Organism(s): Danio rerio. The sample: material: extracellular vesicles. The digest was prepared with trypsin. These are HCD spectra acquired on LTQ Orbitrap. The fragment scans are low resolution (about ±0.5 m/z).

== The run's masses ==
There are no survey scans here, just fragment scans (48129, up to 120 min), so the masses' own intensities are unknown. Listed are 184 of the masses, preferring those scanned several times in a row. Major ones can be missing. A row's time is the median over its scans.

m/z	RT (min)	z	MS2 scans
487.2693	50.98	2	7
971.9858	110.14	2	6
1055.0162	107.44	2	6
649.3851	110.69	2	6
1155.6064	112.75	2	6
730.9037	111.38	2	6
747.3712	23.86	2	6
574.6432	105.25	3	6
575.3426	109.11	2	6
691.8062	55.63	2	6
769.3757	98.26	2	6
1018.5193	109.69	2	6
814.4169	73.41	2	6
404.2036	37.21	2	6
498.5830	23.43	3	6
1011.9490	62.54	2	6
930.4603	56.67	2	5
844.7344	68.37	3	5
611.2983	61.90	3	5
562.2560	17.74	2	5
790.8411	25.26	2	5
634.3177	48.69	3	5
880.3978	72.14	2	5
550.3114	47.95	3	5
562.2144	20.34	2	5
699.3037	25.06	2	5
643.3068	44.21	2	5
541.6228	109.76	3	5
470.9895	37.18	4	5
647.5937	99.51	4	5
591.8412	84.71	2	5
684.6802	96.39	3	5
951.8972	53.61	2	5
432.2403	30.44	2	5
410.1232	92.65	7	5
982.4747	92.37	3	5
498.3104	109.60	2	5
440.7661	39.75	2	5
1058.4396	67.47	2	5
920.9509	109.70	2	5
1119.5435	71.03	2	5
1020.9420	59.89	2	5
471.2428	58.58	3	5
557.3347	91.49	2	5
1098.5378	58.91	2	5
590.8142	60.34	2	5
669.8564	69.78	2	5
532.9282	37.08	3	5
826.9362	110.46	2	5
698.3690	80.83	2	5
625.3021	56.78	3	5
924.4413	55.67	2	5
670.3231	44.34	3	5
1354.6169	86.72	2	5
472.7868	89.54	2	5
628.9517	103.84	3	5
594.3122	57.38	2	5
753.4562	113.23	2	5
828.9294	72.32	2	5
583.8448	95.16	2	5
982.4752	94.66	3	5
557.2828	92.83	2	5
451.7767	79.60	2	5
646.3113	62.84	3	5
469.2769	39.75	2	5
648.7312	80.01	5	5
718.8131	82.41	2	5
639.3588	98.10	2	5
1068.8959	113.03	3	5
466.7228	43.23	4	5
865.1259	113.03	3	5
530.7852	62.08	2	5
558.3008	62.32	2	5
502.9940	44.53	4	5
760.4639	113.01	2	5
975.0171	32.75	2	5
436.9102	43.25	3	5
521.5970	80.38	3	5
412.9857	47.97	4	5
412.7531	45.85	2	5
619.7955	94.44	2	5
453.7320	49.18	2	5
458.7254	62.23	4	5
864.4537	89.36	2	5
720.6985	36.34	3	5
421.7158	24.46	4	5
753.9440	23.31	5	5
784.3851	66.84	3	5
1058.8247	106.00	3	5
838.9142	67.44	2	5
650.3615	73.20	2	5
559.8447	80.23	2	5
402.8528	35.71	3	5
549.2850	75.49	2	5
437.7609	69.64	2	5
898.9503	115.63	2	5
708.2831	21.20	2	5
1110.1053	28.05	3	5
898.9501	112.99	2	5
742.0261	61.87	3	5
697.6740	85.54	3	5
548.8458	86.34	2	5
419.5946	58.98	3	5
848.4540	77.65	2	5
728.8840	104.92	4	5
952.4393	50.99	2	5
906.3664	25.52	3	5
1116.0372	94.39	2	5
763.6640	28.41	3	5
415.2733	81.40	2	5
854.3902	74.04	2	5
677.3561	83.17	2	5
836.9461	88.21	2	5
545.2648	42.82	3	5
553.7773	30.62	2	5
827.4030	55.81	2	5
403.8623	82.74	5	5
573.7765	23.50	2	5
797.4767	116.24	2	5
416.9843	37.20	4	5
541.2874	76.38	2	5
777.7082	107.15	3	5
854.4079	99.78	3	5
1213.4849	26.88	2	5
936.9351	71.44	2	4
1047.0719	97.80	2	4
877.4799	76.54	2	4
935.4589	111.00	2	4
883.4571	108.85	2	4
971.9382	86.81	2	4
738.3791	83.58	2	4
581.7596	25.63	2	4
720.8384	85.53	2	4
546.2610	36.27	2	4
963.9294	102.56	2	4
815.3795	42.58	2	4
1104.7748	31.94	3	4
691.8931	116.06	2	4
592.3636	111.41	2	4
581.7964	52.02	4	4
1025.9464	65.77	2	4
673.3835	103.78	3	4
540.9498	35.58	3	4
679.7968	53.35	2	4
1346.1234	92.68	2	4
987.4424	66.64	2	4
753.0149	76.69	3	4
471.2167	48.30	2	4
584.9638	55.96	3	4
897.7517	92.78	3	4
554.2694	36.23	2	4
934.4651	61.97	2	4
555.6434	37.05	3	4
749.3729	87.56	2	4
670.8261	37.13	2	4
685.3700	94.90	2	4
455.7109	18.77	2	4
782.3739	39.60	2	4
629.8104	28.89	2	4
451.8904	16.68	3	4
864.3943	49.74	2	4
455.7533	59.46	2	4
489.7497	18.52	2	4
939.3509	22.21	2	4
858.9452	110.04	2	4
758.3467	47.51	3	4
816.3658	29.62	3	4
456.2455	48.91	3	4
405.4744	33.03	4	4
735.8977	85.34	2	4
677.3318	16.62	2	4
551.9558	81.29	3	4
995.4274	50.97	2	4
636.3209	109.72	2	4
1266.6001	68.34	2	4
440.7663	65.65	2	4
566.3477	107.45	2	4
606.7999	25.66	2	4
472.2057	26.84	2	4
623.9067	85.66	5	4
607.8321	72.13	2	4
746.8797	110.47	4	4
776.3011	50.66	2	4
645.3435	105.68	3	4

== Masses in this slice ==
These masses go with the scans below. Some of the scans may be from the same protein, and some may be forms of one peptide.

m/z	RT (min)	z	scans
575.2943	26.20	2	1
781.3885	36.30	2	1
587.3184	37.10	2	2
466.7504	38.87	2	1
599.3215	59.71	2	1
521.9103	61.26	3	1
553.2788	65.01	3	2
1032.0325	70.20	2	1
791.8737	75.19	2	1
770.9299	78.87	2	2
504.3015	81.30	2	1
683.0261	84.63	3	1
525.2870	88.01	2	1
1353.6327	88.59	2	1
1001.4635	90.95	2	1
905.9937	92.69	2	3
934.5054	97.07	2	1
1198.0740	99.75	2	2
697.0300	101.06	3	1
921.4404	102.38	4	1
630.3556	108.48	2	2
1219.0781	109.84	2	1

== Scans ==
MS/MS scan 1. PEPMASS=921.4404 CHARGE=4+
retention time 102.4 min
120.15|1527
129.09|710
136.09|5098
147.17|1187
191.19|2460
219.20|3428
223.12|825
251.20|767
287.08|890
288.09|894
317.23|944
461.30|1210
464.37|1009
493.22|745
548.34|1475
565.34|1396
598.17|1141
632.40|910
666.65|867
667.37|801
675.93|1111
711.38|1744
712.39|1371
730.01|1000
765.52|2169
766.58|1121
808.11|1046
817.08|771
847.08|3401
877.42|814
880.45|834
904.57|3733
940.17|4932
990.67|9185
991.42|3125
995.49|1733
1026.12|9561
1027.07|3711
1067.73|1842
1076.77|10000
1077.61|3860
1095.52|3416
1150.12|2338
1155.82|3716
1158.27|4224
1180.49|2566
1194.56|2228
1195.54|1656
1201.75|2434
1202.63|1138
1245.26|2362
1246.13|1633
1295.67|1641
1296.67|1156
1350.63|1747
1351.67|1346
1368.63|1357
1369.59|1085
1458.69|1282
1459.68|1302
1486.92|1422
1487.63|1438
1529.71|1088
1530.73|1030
Suggested sequence: FAIEIHPTGEVSSYTATADYAYDGKDDTVTFGLK
Confidence: almost certain
Source protein: Apolipoprotein Bb, tandem duplicate 1 isoform X1 (apobb.1, A0A8M2B7H0)
Assigned peaks:
1076.77,y20++
1026.12,y19++
990.67,y18++
136.09,immonium Y
940.17,y17++
1158.27,y21++
904.57,y16++
1155.82,y32+++
219.20,b2
1095.52,b10
847.08,y15++
1180.49,y11
191.19,a2
1201.75,y22++
1245.26,y23++
1194.56,b11 or b22++
765.52,y7 or y14++
711.38,b6
995.49,y9
1295.67,y12
120.15,immonium F
548.34,y5-NH3 or b10++
1486.92,y28++
565.34,y5
1368.63,b13
1459.68,b27++
1458.69,y13
461.30,b4
147.17,y1
1296.67,y12 iso1
1529.71,y14
1369.59,b13 iso1
1530.73,y14 iso1
464.37,y4
730.01,y13++
317.23,y3
880.45,y8
817.08,b15++
129.09,y1-H2O

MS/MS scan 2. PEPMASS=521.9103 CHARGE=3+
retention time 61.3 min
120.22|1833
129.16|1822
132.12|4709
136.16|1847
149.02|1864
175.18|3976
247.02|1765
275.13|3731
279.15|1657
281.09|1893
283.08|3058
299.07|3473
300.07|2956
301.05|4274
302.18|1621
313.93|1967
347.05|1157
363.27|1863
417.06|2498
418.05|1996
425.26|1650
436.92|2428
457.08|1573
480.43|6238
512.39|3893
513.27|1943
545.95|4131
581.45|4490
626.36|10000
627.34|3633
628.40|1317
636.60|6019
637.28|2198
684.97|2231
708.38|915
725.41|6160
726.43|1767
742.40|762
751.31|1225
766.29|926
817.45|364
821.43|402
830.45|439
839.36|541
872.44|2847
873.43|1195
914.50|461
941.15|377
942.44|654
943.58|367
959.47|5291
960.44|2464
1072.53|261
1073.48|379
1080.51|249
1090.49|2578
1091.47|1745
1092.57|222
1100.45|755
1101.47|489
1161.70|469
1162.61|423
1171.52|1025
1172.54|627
Suggested sequence: NC(+57.02)QAMSFVNSHLR
Confidence: almost certain
Source protein: Apolipoprotein Bb, tandem duplicate 1 isoform X1 (apobb.1, A0A8M2B7H0)
Assigned peaks:
626.36,y5
480.43,y8++
725.41,y6 or y12++
959.47,y8
581.45,y10++
545.95,y9++
175.18,y1
512.39,y4
275.13,b2
627.34,y5 iso1
872.44,y7
1090.49,y9
960.44,y8 iso1
436.92,y7++
313.93,y5++
363.27,y6++
120.22,immonium F
247.02,a2
1091.47,y9 iso1
425.26,y3
457.08,b4-NH3
873.43,y7 iso1
347.05,b6++
708.38,y6-NH3
942.44,y8-NH3
839.36,b7
1161.70,y10
1162.61,y10 iso1
1073.48,y9-NH3
943.58,y8-NH3 iso1
1072.53,y9-H2O

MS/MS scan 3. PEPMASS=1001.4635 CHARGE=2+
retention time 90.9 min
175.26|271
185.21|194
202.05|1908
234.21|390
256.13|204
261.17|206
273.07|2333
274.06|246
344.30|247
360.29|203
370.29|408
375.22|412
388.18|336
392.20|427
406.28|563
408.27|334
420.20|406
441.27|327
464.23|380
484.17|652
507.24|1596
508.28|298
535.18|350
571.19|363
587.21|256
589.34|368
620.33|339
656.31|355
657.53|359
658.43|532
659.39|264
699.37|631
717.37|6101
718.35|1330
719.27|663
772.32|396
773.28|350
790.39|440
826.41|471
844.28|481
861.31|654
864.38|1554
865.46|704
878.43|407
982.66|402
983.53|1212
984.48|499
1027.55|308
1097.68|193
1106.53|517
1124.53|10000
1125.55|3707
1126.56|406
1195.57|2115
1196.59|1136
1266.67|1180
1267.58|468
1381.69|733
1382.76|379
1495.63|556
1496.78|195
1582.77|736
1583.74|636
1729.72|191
Suggested sequence: SNAFSNDAAPYFPLTGDSK
Confidence: almost certain
Source protein: Apolipoprotein Bb, tandem duplicate 1 isoform X1 (apobb.1, A0A8M2B7H0)
Assigned peaks:
1124.53,y10
717.37,y7
1125.55,y10 iso1
273.07,b3
1195.57,y11
202.05,b2
507.24,y5 or b5
864.38,y8
1266.67,y12
1196.59,y11 iso1
1582.77,y15
1381.69,y13
861.31,b9-NH3
1583.74,y15 iso1
699.37,y7-H2O
406.28,y4
1106.53,y10-H2O
790.39,b8-NH3
392.20,a4
878.43,b9
420.20,b4
234.21,y2
1382.76,y13 iso1
620.33,y6
388.18,y4-H2O
1027.55,y9
256.13,b3-NH3
1729.72,y16

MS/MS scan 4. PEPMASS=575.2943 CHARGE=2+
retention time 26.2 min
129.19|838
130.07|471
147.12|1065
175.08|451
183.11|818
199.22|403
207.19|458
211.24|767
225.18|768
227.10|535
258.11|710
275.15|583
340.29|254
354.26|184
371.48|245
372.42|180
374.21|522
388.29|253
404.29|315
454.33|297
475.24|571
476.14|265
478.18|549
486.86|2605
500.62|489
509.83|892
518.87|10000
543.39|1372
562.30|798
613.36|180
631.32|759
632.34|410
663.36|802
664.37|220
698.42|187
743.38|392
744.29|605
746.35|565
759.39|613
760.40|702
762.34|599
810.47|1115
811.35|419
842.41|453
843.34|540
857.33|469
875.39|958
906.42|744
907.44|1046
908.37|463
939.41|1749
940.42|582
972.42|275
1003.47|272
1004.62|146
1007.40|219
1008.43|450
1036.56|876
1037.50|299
Suggested sequence: LPEM(+15.99)TSSIQK
Confidence: almost certain
Source protein: Apolipoprotein Bb, tandem duplicate 1 isoform X1 (apobb.1, A0A8M2B7H0)
Assigned peaks:
518.87,y9++
939.41,y8
810.47,y7
147.12,y1
875.39,b8
509.83,y9-H2O++
1036.56,y9
129.19,y1-H2O
183.11,a2
663.36,y6
562.30,y5
211.24,b2
258.11,y2-NH3
744.29,b7-H2O
762.34,b7
275.15,y2
940.42,y8 iso1
475.24,y4
857.33,b8-H2O
811.35,y7 iso1
1037.50,y9 iso1
1003.47,b9
340.29,b3
388.29,y3
664.37,y6 iso1
1004.62,b9 iso1

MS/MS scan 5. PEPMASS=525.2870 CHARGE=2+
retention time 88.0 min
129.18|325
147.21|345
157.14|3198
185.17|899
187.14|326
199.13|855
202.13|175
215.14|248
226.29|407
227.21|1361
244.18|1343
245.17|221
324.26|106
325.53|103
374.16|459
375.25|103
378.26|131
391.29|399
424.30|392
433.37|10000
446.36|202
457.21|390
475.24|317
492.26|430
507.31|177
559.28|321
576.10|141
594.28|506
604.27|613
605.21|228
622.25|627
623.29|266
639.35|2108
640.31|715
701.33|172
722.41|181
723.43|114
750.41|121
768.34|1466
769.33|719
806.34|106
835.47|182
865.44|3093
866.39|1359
Suggested sequence: ALPEFTFPK
Confidence: almost certain
Source protein: Apolipoprotein Bb, tandem duplicate 1 isoform X1 (apobb.1, A0A8M2B7H0)
Assigned peaks:
433.37,y7++
157.14,a2
865.44,y7
639.35,y5
768.34,y6
227.21,y2-NH3
866.39,y7 iso1
244.18,y2
185.17,b2
769.33,y6 iso1
640.31,y5 iso1
622.25,y5-NH3
374.16,y3-NH3
492.26,y4
226.29,y2-H2O
391.29,y3
424.30,y7-H2O++
147.21,y1
129.18,y1-H2O
475.24,y4-NH3
623.29,y5-NH3 iso1
750.41,y6-H2O
375.25,y3-NH3 iso1

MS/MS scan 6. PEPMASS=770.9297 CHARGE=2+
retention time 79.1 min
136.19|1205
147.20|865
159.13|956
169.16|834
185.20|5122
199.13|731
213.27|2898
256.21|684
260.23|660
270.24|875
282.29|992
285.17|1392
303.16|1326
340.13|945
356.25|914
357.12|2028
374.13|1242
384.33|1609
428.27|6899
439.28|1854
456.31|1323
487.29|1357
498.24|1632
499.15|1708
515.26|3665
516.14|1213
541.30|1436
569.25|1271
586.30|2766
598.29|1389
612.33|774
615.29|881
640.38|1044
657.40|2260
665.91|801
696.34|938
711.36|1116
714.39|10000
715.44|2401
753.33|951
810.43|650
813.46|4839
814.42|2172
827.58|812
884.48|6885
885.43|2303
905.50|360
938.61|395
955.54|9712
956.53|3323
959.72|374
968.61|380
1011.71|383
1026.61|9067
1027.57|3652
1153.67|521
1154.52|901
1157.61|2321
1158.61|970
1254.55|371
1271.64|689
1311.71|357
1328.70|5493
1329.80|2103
Suggested sequence: VIGNMAAAVGAASPALK
Confidence: almost certain
Source protein: Apolipoprotein Bb, tandem duplicate 1 isoform X1 (apobb.1, A0A8M2B7H0)
Assigned peaks:
714.39,y8
955.54,y11
1026.61,y12
428.27,y4
884.48,y10
1328.70,y15
185.20,a2
813.46,y9
515.26,b5 or y5
1027.57,y12 iso1
956.53,y11 iso1
213.27,b2
586.30,b6 or y6
715.44,y8 iso1
1157.61,y13
885.43,y10 iso1
657.40,y7 or b7
814.42,y9 iso1
1329.80,y15 iso1
498.24,b5-NH3
384.33,b4
487.29,a5
569.25,b6-NH3
711.36,b8-NH3
640.38,y7-NH3 or b7-NH3
1158.61,y13 iso1
696.34,y8-H2O
356.25,a4
270.24,b3
147.20,y1
827.58,b9
1271.64,y14
260.23,y2
810.43,b9-NH3
1254.55,y14-NH3
1311.71,y15-NH3

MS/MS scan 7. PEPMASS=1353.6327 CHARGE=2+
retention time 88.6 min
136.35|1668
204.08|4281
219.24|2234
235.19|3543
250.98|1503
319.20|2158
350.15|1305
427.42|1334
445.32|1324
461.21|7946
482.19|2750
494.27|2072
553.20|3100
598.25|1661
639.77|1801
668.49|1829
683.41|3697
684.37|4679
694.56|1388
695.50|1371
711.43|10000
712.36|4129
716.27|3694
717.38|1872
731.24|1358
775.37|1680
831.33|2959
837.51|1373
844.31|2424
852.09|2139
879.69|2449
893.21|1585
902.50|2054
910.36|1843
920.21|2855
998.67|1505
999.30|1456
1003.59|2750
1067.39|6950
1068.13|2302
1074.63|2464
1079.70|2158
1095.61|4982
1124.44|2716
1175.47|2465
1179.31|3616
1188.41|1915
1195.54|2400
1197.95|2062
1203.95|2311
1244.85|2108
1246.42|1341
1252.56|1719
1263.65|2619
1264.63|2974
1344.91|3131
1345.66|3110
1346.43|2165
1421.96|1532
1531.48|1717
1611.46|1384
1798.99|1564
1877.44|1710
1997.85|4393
Against scan 1, the neutral mass is about 976.48 Da lighter. Shared peaks include scan 1's b2, b4, b6 and b10. Shifted by that mass, divided by the ion's charge: that scan's y11 to 204.08 (y2 here), y12 to 319.20 (y3 here), y13 to 482.19 (y4 here), y14 to 553.20 (y5 here), y28++ to 998.67 (y19++ here).
Suggested sequence: FAIEIHPTGEVSSYTATADYAYDGK
Confidence: almost certain
Source protein: Apolipoprotein Bb, tandem duplicate 1 isoform X1 (apobb.1, A0A8M2B7H0)
Assigned peaks:
711.43,b6
461.21,b4
1067.39,y20++
1095.61,b10
204.08,y2
712.36,b6 iso1
683.41,a6
716.27,y6
1344.91,prec-H2O++
553.20,y5
831.33,y7
482.19,y4
1003.59,y9
1263.65,b12-H2O
1175.47,y11
1074.63,y10
219.24,b2
319.20,y3
1244.85,y23++
902.50,y8
717.38,y6 iso1
998.67,y19++

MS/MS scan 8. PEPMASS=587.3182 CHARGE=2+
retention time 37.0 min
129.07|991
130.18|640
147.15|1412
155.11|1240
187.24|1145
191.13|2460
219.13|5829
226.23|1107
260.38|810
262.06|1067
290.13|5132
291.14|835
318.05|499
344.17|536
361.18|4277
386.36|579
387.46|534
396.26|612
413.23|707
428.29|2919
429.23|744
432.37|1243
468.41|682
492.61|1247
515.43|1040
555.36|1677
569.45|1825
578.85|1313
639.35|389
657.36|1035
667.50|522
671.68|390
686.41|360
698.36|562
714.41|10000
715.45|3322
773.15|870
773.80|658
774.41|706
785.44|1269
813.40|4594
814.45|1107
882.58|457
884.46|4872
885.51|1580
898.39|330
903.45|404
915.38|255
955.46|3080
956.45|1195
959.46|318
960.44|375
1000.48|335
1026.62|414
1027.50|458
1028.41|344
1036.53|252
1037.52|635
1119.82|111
Compared with scan 6, the neutral mass is about 367.22 Da lighter. The peaks in common include that scan's y1, y2, y4, y8, y9, y10, y11 and y12.
Suggested sequence: M(+15.99)AAAVGAASPALK
Confidence: almost certain
Source protein: Apolipoprotein Bb, tandem duplicate 1 isoform X1 (apobb.1, A0A8M2B7H0)
Assigned peaks:
714.41,y8
219.13,b2
290.13,b3
884.46,y10
813.40,y9
361.18,b4
715.45,y8 iso1
955.46,y11
428.29,y4
191.13,a2
885.51,y10 iso1
147.15,y1
432.37,a5
956.45,y11 iso1
814.45,y9 iso1
262.06,a3
515.43,y5
657.36,y7
129.07,y1-H2O
260.38,y2
429.23,y4 iso1
344.17,b4-NH3
1027.50,b12
1026.62,y12
639.35,y7-H2O
1028.41,b12 iso1

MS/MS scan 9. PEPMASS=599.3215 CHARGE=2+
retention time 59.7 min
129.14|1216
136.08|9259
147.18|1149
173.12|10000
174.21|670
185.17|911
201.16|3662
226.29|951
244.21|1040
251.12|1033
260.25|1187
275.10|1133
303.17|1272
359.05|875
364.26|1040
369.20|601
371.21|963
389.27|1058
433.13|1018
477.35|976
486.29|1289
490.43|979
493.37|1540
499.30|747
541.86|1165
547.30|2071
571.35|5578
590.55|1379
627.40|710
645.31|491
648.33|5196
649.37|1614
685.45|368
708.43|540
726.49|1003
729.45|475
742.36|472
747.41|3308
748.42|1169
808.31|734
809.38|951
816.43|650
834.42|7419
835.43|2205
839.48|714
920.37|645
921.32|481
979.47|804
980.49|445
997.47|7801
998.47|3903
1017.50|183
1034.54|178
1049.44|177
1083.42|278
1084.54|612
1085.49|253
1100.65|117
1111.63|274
Suggested sequence: SLYSVTGTEIK
Confidence: almost certain
Source protein: Apolipoprotein Bb, tandem duplicate 1 isoform X1 (apobb.1, A0A8M2B7H0)
Assigned peaks:
173.12,a2
136.08,immonium Y
997.47,y9
834.42,y8
648.33,y6
998.47,y9 iso1
201.16,b2
747.41,y7
835.43,y8 iso1
547.30,y5
649.37,y6 iso1
590.55,prec-H2O++
129.14,y1-H2O
260.25,y2
748.42,y7 iso1
147.18,y1
389.27,y3
364.26,b3
433.13,b4-H2O
490.43,y4 or y9-H2O++
371.21,y3-H2O
809.38,b8
979.47,y9-H2O
499.30,y9++
816.43,y8-H2O
920.37,b9-H2O
708.43,b7
921.32,b9-H2O iso1
729.45,y7-H2O

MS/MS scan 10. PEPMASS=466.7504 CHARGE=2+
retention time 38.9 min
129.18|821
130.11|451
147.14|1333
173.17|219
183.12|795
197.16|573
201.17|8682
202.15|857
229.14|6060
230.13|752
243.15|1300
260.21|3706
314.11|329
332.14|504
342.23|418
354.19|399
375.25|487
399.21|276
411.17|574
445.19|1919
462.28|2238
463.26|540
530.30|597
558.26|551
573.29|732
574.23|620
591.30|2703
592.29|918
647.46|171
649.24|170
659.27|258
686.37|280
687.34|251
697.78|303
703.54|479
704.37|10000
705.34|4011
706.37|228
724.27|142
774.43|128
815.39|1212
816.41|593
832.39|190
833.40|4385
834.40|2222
Suggested sequence: VELESDIK
Confidence: almost certain
Source protein: Apolipoprotein Bb, tandem duplicate 1 isoform X1 (apobb.1, A0A8M2B7H0)
Assigned peaks:
704.37,y6
201.17,a2
229.14,b2
833.40,y7
705.34,y6 iso1
260.21,y2
591.30,y5
462.28,y4
834.40,y7 iso1
445.19,y4-NH3
147.14,y1
243.15,y2-NH3
815.39,y7-H2O
592.29,y5 iso1
129.18,y1-H2O
573.29,y5-H2O
530.30,a5
558.26,b5
463.26,y4 iso1
375.25,y3
342.23,b3
314.11,a3
686.37,y6-H2O

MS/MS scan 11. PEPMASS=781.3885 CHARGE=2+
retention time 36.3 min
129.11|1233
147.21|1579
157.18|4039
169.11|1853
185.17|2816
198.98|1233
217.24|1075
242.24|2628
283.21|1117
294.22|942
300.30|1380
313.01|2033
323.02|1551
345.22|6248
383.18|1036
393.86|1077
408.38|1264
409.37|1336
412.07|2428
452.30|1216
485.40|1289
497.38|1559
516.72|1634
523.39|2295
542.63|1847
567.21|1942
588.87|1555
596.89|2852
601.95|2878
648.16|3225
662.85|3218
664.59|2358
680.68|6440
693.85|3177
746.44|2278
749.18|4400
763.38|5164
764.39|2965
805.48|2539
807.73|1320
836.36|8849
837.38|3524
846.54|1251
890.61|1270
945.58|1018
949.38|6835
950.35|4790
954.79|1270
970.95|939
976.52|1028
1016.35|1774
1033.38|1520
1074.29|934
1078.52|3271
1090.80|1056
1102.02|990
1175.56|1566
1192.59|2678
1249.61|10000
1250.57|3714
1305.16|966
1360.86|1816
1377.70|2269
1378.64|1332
Suggested sequence: ALQGNEISTSTDPTK
Confidence: almost certain
Source protein: Apolipoprotein Bb, tandem duplicate 1 isoform X1 (apobb.1, A0A8M2B7H0)
Assigned peaks:
1249.61,y12
836.36,y8
949.38,y9
345.22,y3
950.35,y9 iso1
749.18,y7
157.18,a2
1250.57,y12 iso1
837.38,y8 iso1
1078.52,y10
648.16,y6
596.89,y11++
185.17,b2
1192.59,y11
1377.70,y13
147.21,y1
1175.56,y11-NH3
1378.64,y13 iso1
129.11,y1-H2O

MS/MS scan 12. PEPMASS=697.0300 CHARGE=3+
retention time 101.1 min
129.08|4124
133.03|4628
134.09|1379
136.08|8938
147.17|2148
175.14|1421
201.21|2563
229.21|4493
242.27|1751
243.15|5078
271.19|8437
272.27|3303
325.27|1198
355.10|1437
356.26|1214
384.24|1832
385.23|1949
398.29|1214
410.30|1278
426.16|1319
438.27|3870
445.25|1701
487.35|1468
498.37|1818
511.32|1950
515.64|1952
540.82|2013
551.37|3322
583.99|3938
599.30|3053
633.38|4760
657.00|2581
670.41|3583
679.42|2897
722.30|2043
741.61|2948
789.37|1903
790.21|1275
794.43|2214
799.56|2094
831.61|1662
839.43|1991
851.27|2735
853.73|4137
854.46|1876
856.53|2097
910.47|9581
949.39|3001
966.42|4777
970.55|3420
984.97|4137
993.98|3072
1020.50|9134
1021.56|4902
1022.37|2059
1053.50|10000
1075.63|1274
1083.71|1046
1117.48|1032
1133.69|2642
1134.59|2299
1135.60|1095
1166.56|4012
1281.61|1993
Suggested sequence: (+42.01)-VELESDIKLPEMTSSIQK
Confidence: highly likely
Source protein: Apolipoprotein Bb, tandem duplicate 1 isoform X1 (apobb.1, A0A8M2B7H0)
Assigned peaks:
910.47,y16++
1020.50,y9
271.19,b2
243.15,a2
1021.56,y9 iso1
853.73,y15++
129.08,y1-H2O
1166.56,b10
583.99,b10++
851.27,b15++
1133.69,y10
1134.59,y10 iso1
794.43,y7
147.17,y1
789.37,y14++
384.24,b3

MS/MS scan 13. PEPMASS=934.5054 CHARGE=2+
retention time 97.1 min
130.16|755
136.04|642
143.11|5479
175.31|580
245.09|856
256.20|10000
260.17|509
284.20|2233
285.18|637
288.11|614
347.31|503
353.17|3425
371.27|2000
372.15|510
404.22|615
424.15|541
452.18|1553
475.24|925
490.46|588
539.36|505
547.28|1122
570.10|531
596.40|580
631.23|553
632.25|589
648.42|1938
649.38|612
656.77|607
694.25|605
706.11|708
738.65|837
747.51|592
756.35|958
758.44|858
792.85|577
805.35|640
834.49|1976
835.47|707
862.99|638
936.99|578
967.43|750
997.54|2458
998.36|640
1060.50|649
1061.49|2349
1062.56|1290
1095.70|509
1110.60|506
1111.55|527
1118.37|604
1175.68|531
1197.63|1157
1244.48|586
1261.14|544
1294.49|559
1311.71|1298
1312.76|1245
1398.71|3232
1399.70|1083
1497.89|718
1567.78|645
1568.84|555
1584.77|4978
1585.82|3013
Compared with scan 9, the neutral mass is about 670.37 Da heavier. The peaks in common include scan 9's y2, y5, y6, y7, y8 and y9.
Suggested sequence: (+57.02)-LISVSNSLYSVTGTEIK
Confidence: about even
Source protein: Apolipoprotein Bb, tandem duplicate 1 isoform X1 (apobb.1, A0A8M2B7H0), if the peptide is right
Assigned peaks:
256.20,a2
143.11,a1
1584.77,y15
353.17,b3-H2O
1398.71,y13
1585.82,y15 iso1
997.54,y9
284.20,b2
371.27,b3
834.49,y8
648.42,y6
452.18,b4-H2O
1311.71,y12
1312.76,y12 iso1
1197.63,y11
547.28,y5
1399.70,y13 iso1
758.44,b7
130.16,y1-NH3
1497.89,y14
835.47,y8 iso1
1567.78,y15-NH3
136.04,immonium Y
998.36,y9 iso1
649.38,y6 iso1
747.51,y7
792.85,y15++
1568.84,y15-NH3 iso1
260.17,y2
1110.60,y10
539.36,b5-H2O

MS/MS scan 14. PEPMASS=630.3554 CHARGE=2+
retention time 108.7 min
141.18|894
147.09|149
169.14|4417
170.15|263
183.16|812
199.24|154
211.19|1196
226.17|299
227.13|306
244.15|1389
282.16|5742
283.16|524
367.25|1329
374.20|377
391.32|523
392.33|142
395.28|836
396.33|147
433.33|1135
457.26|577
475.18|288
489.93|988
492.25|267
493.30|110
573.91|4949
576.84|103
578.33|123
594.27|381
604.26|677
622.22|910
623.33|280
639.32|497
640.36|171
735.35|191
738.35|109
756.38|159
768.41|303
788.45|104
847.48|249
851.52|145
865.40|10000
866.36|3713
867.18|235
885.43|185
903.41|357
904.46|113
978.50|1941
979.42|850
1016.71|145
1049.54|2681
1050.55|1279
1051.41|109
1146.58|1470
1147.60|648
Compared with scan 5, the neutral mass is about 210.14 Da heavier. Shared peaks include that scan's y1, y2, y3, y5, y7 and y7++. Shifted by that mass: scan 5's b2 to 395.28 (b4 here), y6 to 978.50 (y8 here).
Suggested sequence: IPALPEFTFPK
Confidence: almost certain
Source protein: Apolipoprotein Bb, tandem duplicate 1 isoform X1 (apobb.1, A0A8M2B7H0)
Assigned peaks:
865.40,y7
282.16,b3
573.91,y10++
866.36,y7 iso1
1049.54,y9
978.50,y8
1146.58,y10
244.15,y2
367.25,a4
1050.55,y9 iso1
211.19,b2
433.33,y7++
489.93,y8++
979.42,y8 iso1
395.28,b4
183.16,a2
1147.60,y10 iso1
391.32,y3
639.32,y5
374.20,y3-NH3
227.13,y2-NH3
226.17,y2-H2O
847.48,y7-H2O
640.36,y5 iso1
147.09,y1
396.33,b4 iso1
392.33,y3 iso1

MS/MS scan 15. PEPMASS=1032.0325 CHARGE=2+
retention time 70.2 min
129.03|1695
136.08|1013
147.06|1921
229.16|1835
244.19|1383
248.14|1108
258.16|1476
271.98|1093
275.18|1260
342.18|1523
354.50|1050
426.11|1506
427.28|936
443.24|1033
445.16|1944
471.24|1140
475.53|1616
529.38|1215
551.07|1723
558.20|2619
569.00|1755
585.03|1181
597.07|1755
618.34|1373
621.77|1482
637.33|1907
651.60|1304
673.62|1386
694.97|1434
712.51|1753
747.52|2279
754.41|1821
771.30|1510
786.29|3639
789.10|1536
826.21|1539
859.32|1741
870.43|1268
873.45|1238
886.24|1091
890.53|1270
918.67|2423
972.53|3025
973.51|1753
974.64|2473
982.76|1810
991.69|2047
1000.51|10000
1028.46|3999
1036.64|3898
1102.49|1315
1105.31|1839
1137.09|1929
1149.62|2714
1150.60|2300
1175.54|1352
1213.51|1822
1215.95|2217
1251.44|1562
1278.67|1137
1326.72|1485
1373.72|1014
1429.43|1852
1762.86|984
Against scan 4, this peptide measures about 913.48 Da heavier. Shared peaks include scan 4's y1, y2, y4 and y9.
Suggested sequence: VELESDIKLPEM(+15.99)TSSIQK
Confidence: almost certain
Source protein: Apolipoprotein Bb, tandem duplicate 1 isoform X1 (apobb.1, A0A8M2B7H0)
Assigned peaks:
1036.64,y9
786.29,b7
1149.62,y10
558.20,b5
1150.60,y10 iso1
147.06,y1
229.16,b2
982.76,y17++
129.03,y1-H2O
475.53,y4
342.18,b3
258.16,y2-NH3
275.18,y2
471.24,b4
443.24,a4
1373.72,y12-NH3

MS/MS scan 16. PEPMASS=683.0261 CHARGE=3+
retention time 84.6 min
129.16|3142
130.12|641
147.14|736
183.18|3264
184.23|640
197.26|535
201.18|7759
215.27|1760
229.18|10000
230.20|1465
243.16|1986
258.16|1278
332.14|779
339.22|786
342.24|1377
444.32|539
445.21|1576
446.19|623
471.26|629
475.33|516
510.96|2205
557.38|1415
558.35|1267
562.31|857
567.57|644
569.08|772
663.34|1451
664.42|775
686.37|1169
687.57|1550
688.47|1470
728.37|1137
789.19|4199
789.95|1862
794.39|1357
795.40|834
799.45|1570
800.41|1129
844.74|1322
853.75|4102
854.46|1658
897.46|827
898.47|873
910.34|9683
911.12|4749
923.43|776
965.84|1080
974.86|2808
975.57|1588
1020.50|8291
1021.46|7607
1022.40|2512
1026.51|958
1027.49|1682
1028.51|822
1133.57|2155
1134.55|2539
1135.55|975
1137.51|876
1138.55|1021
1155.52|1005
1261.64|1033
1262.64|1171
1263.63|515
Compared with scan 15, this peptide measures about 15.99 Da lighter. Recurring here: scan 15's b2, b3, b4, y1 and y4. Shifted by that mass, divided by the ion's charge: scan 15's y9 to 1020.50, y10 to 1133.57, y17++ to 974.86.
Suggested sequence: VELESDIKLPEMTSSIQK
Confidence: almost certain
Source protein: Apolipoprotein Bb, tandem duplicate 1 isoform X1 (apobb.1, A0A8M2B7H0)
Assigned peaks:
229.18,b2
910.34,y16++
1020.50,y9
201.18,a2
789.19,y14++
853.75,y15++
129.16,y1-H2O
974.86,y17++
510.96,y9++
1133.57,y10
1027.49,b9
663.34,y6
342.24,b3
794.39,y7
258.16,y2-NH3
1261.64,y11
562.31,y5
795.40,y7 iso1
897.46,b8-NH3
1028.51,b9 iso1
332.14,y6++
923.43,y8
664.42,y6 iso1
147.14,y1
567.57,y10++
471.26,b4
475.33,y4

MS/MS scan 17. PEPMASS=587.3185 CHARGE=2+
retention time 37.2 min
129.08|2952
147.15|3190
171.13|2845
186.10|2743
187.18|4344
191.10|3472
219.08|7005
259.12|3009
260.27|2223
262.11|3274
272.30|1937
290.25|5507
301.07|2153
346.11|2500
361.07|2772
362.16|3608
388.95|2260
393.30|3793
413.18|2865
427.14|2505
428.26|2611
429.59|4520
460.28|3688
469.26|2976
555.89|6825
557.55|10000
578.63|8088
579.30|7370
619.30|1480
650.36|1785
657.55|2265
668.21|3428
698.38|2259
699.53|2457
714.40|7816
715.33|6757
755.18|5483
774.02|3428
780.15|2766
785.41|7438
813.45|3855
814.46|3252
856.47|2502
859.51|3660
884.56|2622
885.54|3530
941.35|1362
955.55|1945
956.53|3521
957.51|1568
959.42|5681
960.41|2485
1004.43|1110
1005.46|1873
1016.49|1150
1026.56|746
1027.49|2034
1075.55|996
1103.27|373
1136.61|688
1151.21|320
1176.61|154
Same precursor as scan 8 and at about the same time. The peaks in common include that scan's b12, y1, y4, y8, y9, y10, y11 and y12.
Suggested sequence: M(+15.99)AAAVGAASPALK
Confidence: almost certain
Source protein: Apolipoprotein Bb, tandem duplicate 1 isoform X1 (apobb.1, A0A8M2B7H0)
Assigned peaks:
578.63,prec-H2O++
714.40,y8
579.30,prec-NH3++
219.08,b2
290.25,b3
813.45,y9
460.28,b5
191.10,a2
262.11,a3
147.15,y1
469.26,y11-H2O++
129.08,y1-H2O
361.07,b4
884.56,y10
428.26,y4
1027.49,b12
955.55,y11
1026.56,y12

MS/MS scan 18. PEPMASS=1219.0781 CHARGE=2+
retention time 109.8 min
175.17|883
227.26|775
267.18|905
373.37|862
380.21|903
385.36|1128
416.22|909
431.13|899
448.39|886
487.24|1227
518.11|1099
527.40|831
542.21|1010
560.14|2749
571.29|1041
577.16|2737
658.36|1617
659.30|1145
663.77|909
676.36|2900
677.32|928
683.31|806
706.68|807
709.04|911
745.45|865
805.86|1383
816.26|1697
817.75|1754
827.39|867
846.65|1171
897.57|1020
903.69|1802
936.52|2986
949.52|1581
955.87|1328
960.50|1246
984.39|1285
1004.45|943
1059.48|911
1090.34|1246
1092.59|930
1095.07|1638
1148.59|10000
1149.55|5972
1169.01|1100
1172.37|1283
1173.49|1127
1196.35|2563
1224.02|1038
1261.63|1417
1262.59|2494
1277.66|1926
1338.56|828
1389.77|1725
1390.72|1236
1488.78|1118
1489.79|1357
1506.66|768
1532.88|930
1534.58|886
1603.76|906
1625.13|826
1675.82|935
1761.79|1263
Suggested sequence: (+42.01)-QNYEVSADVQIPDYDLEAGIR
Confidence: highly likely
Source protein: Apolipoprotein Bb, tandem duplicate 1 isoform X1 (apobb.1, A0A8M2B7H0)
Assigned peaks:
1148.59,y10
1149.55,y10 iso1
936.52,y8
676.36,b5
560.14,b4-NH3
577.16,b4
1389.77,y12
658.36,b5-H2O or y6
949.52,b8
1261.63,y11
1761.79,y16 or b15-H2O
1390.72,y12 iso1
1488.78,y13
677.32,b5 iso1
416.22,y4
1603.76,y14
267.18,b2-H2O
431.13,b3-NH3
175.17,y1
527.40,y5-H2O

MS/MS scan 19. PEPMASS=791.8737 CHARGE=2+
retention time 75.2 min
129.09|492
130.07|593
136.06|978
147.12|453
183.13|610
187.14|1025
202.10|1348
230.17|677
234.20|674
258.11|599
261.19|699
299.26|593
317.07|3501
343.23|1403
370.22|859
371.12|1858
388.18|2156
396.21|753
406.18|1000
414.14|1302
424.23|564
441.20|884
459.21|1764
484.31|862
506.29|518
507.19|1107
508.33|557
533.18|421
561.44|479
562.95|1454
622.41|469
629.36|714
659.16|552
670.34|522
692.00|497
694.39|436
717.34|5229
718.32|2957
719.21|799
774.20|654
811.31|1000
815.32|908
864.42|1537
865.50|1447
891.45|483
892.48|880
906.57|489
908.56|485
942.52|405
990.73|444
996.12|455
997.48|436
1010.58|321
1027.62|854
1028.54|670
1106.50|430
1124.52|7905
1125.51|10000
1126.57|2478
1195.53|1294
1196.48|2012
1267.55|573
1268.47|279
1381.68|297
Against scan 3, the neutral mass is about 419.18 Da lighter. The peaks in common include that scan's y2, y4, y7, y8, y9, y10, y11 and y13. Shifted by that mass: scan 3's b9 to 459.21 (b5 here).
Suggested sequence: SNDAAPYFPLTGDSK
Confidence: almost certain
Source protein: Apolipoprotein Bb, tandem duplicate 1 isoform X1 (apobb.1, A0A8M2B7H0)
Assigned peaks:
1124.52,y10
717.34,y7
317.07,b3
718.32,y7 iso1
388.18,b4 or y4-H2O
371.12,b4-NH3
459.21,b5
864.42,y8
562.95,y10++
202.10,b2
1195.53,y11
507.19,y5
406.18,y4
136.06,immonium Y
441.20,b5-H2O
370.22,b4-H2O
1027.62,y9
234.20,y2
1028.54,y9 iso1
130.07,y1-NH3
129.09,y1-H2O
147.12,y1
1106.50,y10-H2O
1381.68,y13

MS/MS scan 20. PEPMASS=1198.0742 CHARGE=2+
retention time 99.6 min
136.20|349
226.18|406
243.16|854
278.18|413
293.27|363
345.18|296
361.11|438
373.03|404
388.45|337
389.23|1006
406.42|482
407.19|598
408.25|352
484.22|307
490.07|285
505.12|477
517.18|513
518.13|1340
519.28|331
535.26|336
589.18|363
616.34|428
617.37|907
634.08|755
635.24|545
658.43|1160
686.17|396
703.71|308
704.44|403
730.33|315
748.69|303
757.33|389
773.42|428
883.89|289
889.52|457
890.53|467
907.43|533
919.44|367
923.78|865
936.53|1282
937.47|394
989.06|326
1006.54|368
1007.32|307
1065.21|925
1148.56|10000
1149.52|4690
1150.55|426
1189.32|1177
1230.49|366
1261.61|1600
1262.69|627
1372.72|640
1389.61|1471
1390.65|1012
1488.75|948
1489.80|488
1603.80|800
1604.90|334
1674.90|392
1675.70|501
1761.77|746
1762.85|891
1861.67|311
Relative to scan 18, this peptide measures about 42.01 Da lighter. Shared peaks include scan 18's y8, y10, y11, y12, y13 and y14. Moved by the same mass: that scan's b4 to 535.26, b8 to 907.43.
Suggested sequence: QNYEVSADVQIPDYDLEAGIR
Confidence: almost certain
Source protein: Apolipoprotein Bb, tandem duplicate 1 isoform X1 (apobb.1, A0A8M2B7H0)
Assigned peaks:
1148.56,y10
1149.52,y10 iso1
1261.61,y11
1389.61,y12
518.13,b4-NH3
936.53,y8
1189.32,prec-H2O++
658.43,y6
1390.65,y12 iso1
389.23,b3-NH3
1488.75,y13
617.37,b5-NH3
1762.85,y16 iso1
243.16,b2
1603.80,y14
1761.77,y16
1372.72,y12-NH3
1262.69,y11 iso1
907.43,b8
517.18,b4-H2O
1489.80,y13 iso1
889.52,b8-H2O
616.34,b5-H2O
773.42,y7
226.18,b2-NH3
704.44,b6-NH3
937.47,y8 iso1
1674.90,y15
1006.54,b9
919.44,y8-NH3
1230.49,b11-NH3
136.20,immonium Y
535.26,b4
1604.90,y14 iso1
519.28,b4-NH3 iso1
345.18,y3

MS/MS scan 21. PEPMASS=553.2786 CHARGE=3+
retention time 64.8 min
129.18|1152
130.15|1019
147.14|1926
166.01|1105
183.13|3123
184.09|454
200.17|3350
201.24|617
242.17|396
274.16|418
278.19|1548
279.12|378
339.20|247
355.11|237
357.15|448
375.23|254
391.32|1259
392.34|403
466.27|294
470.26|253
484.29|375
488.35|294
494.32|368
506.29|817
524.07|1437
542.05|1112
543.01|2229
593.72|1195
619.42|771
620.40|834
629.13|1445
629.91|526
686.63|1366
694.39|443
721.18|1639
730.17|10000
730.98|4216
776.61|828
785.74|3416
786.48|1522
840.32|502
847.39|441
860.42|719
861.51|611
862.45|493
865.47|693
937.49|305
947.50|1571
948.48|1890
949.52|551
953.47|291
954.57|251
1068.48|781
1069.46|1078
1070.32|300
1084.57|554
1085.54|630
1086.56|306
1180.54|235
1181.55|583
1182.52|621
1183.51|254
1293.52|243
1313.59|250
Suggested sequence: AQSDATHSIQIDLMK
Confidence: almost certain
Source protein: Apolipoprotein Bb, tandem duplicate 1 isoform X1 (apobb.1, A0A8M2B7H0)
Assigned peaks:
730.17,y13++
200.17,b2
183.13,b2-NH3
543.01,y9++
147.14,y1
947.50,y8
278.19,y2
629.13,y11++
686.63,y12++
391.32,y3
593.72,y10++
129.18,y1-H2O
506.29,y4
619.42,y5
860.42,y7
1084.57,y9
392.34,y3 iso1
488.35,y4-H2O

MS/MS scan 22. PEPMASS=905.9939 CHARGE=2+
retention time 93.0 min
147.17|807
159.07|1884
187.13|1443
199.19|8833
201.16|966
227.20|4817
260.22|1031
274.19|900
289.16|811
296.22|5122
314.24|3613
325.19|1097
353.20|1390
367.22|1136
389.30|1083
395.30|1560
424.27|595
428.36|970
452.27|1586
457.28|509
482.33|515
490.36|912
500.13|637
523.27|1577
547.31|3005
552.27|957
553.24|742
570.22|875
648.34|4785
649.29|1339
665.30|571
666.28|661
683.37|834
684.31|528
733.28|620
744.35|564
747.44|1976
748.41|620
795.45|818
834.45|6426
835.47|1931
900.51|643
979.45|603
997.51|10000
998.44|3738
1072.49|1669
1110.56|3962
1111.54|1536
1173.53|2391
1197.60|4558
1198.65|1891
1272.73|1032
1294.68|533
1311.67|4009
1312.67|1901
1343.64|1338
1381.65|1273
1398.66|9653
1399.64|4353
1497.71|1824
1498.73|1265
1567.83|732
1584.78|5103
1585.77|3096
Relative to scan 9, the neutral mass is about 613.34 Da heavier. Shared peaks include that scan's y1, y2, y3, y5, y6, y7, y8 and y9.
Suggested sequence: LISVSNSLYSVTGTEIK
Confidence: almost certain
Source protein: Apolipoprotein Bb, tandem duplicate 1 isoform X1 (apobb.1, A0A8M2B7H0)
Assigned peaks:
997.51,y9
1398.66,y13
199.19,a2
834.45,y8
296.22,b3-H2O
1584.78,y15
227.20,b2
648.34,y6
1197.60,y11
1399.64,y13 iso1
1311.67,y12
1110.56,y10
998.44,y9 iso1
314.24,b3
1585.77,y15 iso1
547.31,y5
747.44,y7
835.47,y8 iso1
1312.67,y12 iso1
1198.65,y11 iso1
1497.71,y14
395.30,b4-H2O
1111.54,y10 iso1
649.29,y6 iso1
1381.65,y13-NH3
1498.73,y14 iso1
389.30,y3
260.22,y2
490.36,y4
683.37,b7-H2O
147.17,y1
1567.83,y15-NH3
500.13,b5
748.41,y7 iso1
979.45,y9-H2O
1294.68,y12-NH3
482.33,b5-H2O

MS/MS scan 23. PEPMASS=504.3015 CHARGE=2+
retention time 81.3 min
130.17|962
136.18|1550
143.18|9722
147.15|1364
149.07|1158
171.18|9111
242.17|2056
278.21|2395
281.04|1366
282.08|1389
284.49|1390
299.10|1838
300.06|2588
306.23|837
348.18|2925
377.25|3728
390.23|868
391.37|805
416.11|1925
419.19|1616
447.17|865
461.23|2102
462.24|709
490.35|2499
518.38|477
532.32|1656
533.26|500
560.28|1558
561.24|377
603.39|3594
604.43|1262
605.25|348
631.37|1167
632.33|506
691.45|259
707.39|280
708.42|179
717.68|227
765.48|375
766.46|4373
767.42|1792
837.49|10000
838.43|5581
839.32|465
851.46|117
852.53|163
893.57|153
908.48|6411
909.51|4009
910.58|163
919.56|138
Suggested sequence: VAAYLIVMK
Confidence: almost certain
Source protein: Apolipoprotein Bb, tandem duplicate 1 isoform X1 (apobb.1, A0A8M2B7H0)
Assigned peaks:
837.49,y7
143.18,a2
171.18,b2
908.48,y8
838.43,y7 iso1
766.46,y6
909.51,y8 iso1
377.25,y3
603.39,y5
490.35,y4
278.21,y2
242.17,b3
767.42,y6 iso1
419.19,y7++
136.18,immonium Y
147.15,y1
604.43,y5 iso1
631.37,b6
130.17,y1-NH3
632.33,b6 iso1
518.38,b5

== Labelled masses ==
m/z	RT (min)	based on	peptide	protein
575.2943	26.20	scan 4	LPEM(+15.99)TSSIQK	apobb.1
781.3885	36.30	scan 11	ALQGNEISTSTDPTK	apobb.1
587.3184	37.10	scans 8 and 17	M(+15.99)AAAVGAASPALK	apobb.1
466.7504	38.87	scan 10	VELESDIK	apobb.1
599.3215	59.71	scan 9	SLYSVTGTEIK	apobb.1
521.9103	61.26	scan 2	NC(+57.02)QAMSFVNSHLR	apobb.1
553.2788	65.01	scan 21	AQSDATHSIQIDLMK	apobb.1
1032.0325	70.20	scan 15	VELESDIKLPEM(+15.99)TSSIQK	apobb.1
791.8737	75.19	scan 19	SNDAAPYFPLTGDSK	apobb.1
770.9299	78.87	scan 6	VIGNMAAAVGAASPALK	apobb.1
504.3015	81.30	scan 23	VAAYLIVMK	apobb.1
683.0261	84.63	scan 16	VELESDIKLPEMTSSIQK	apobb.1
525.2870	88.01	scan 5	ALPEFTFPK	apobb.1
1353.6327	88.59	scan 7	FAIEIHPTGEVSSYTATADYAYDGK	apobb.1
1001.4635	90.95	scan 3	SNAFSNDAAPYFPLTGDSK	apobb.1
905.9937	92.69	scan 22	LISVSNSLYSVTGTEIK	apobb.1
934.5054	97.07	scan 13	(+57.02)-LISVSNSLYSVTGTEIK (uncertain)	apobb.1, if the peptide is right
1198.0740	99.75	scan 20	QNYEVSADVQIPDYDLEAGIR	apobb.1
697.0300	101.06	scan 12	(+42.01)-VELESDIKLPEMTSSIQK	apobb.1
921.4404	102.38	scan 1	FAIEIHPTGEVSSYTATADYAYDGKDDTVTFGLK	apobb.1
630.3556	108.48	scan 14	IPALPEFTFPK	apobb.1
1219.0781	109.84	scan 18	(+42.01)-QNYEVSADVQIPDYDLEAGIR	apobb.1

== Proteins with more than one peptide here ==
- Scans 1, 2, 3, 4, 5, 6, 7, 8, 9, 10, 11, 12, 14, 15, 16, 17, 18, 19, 20, 21, 22 and 23: 18 peptides of Apolipoprotein Bb, tandem duplicate 1 isoform X1 (apobb.1, A0A8M2B7H0). These scans cover residues 472-488, 540-548, 567-579, 599-613, 904-920, 950-1002, 1019-1039, 1047-1061, 1110-1127 and 1207-1217 of its 3739 residues. Scan 13 may belong here too.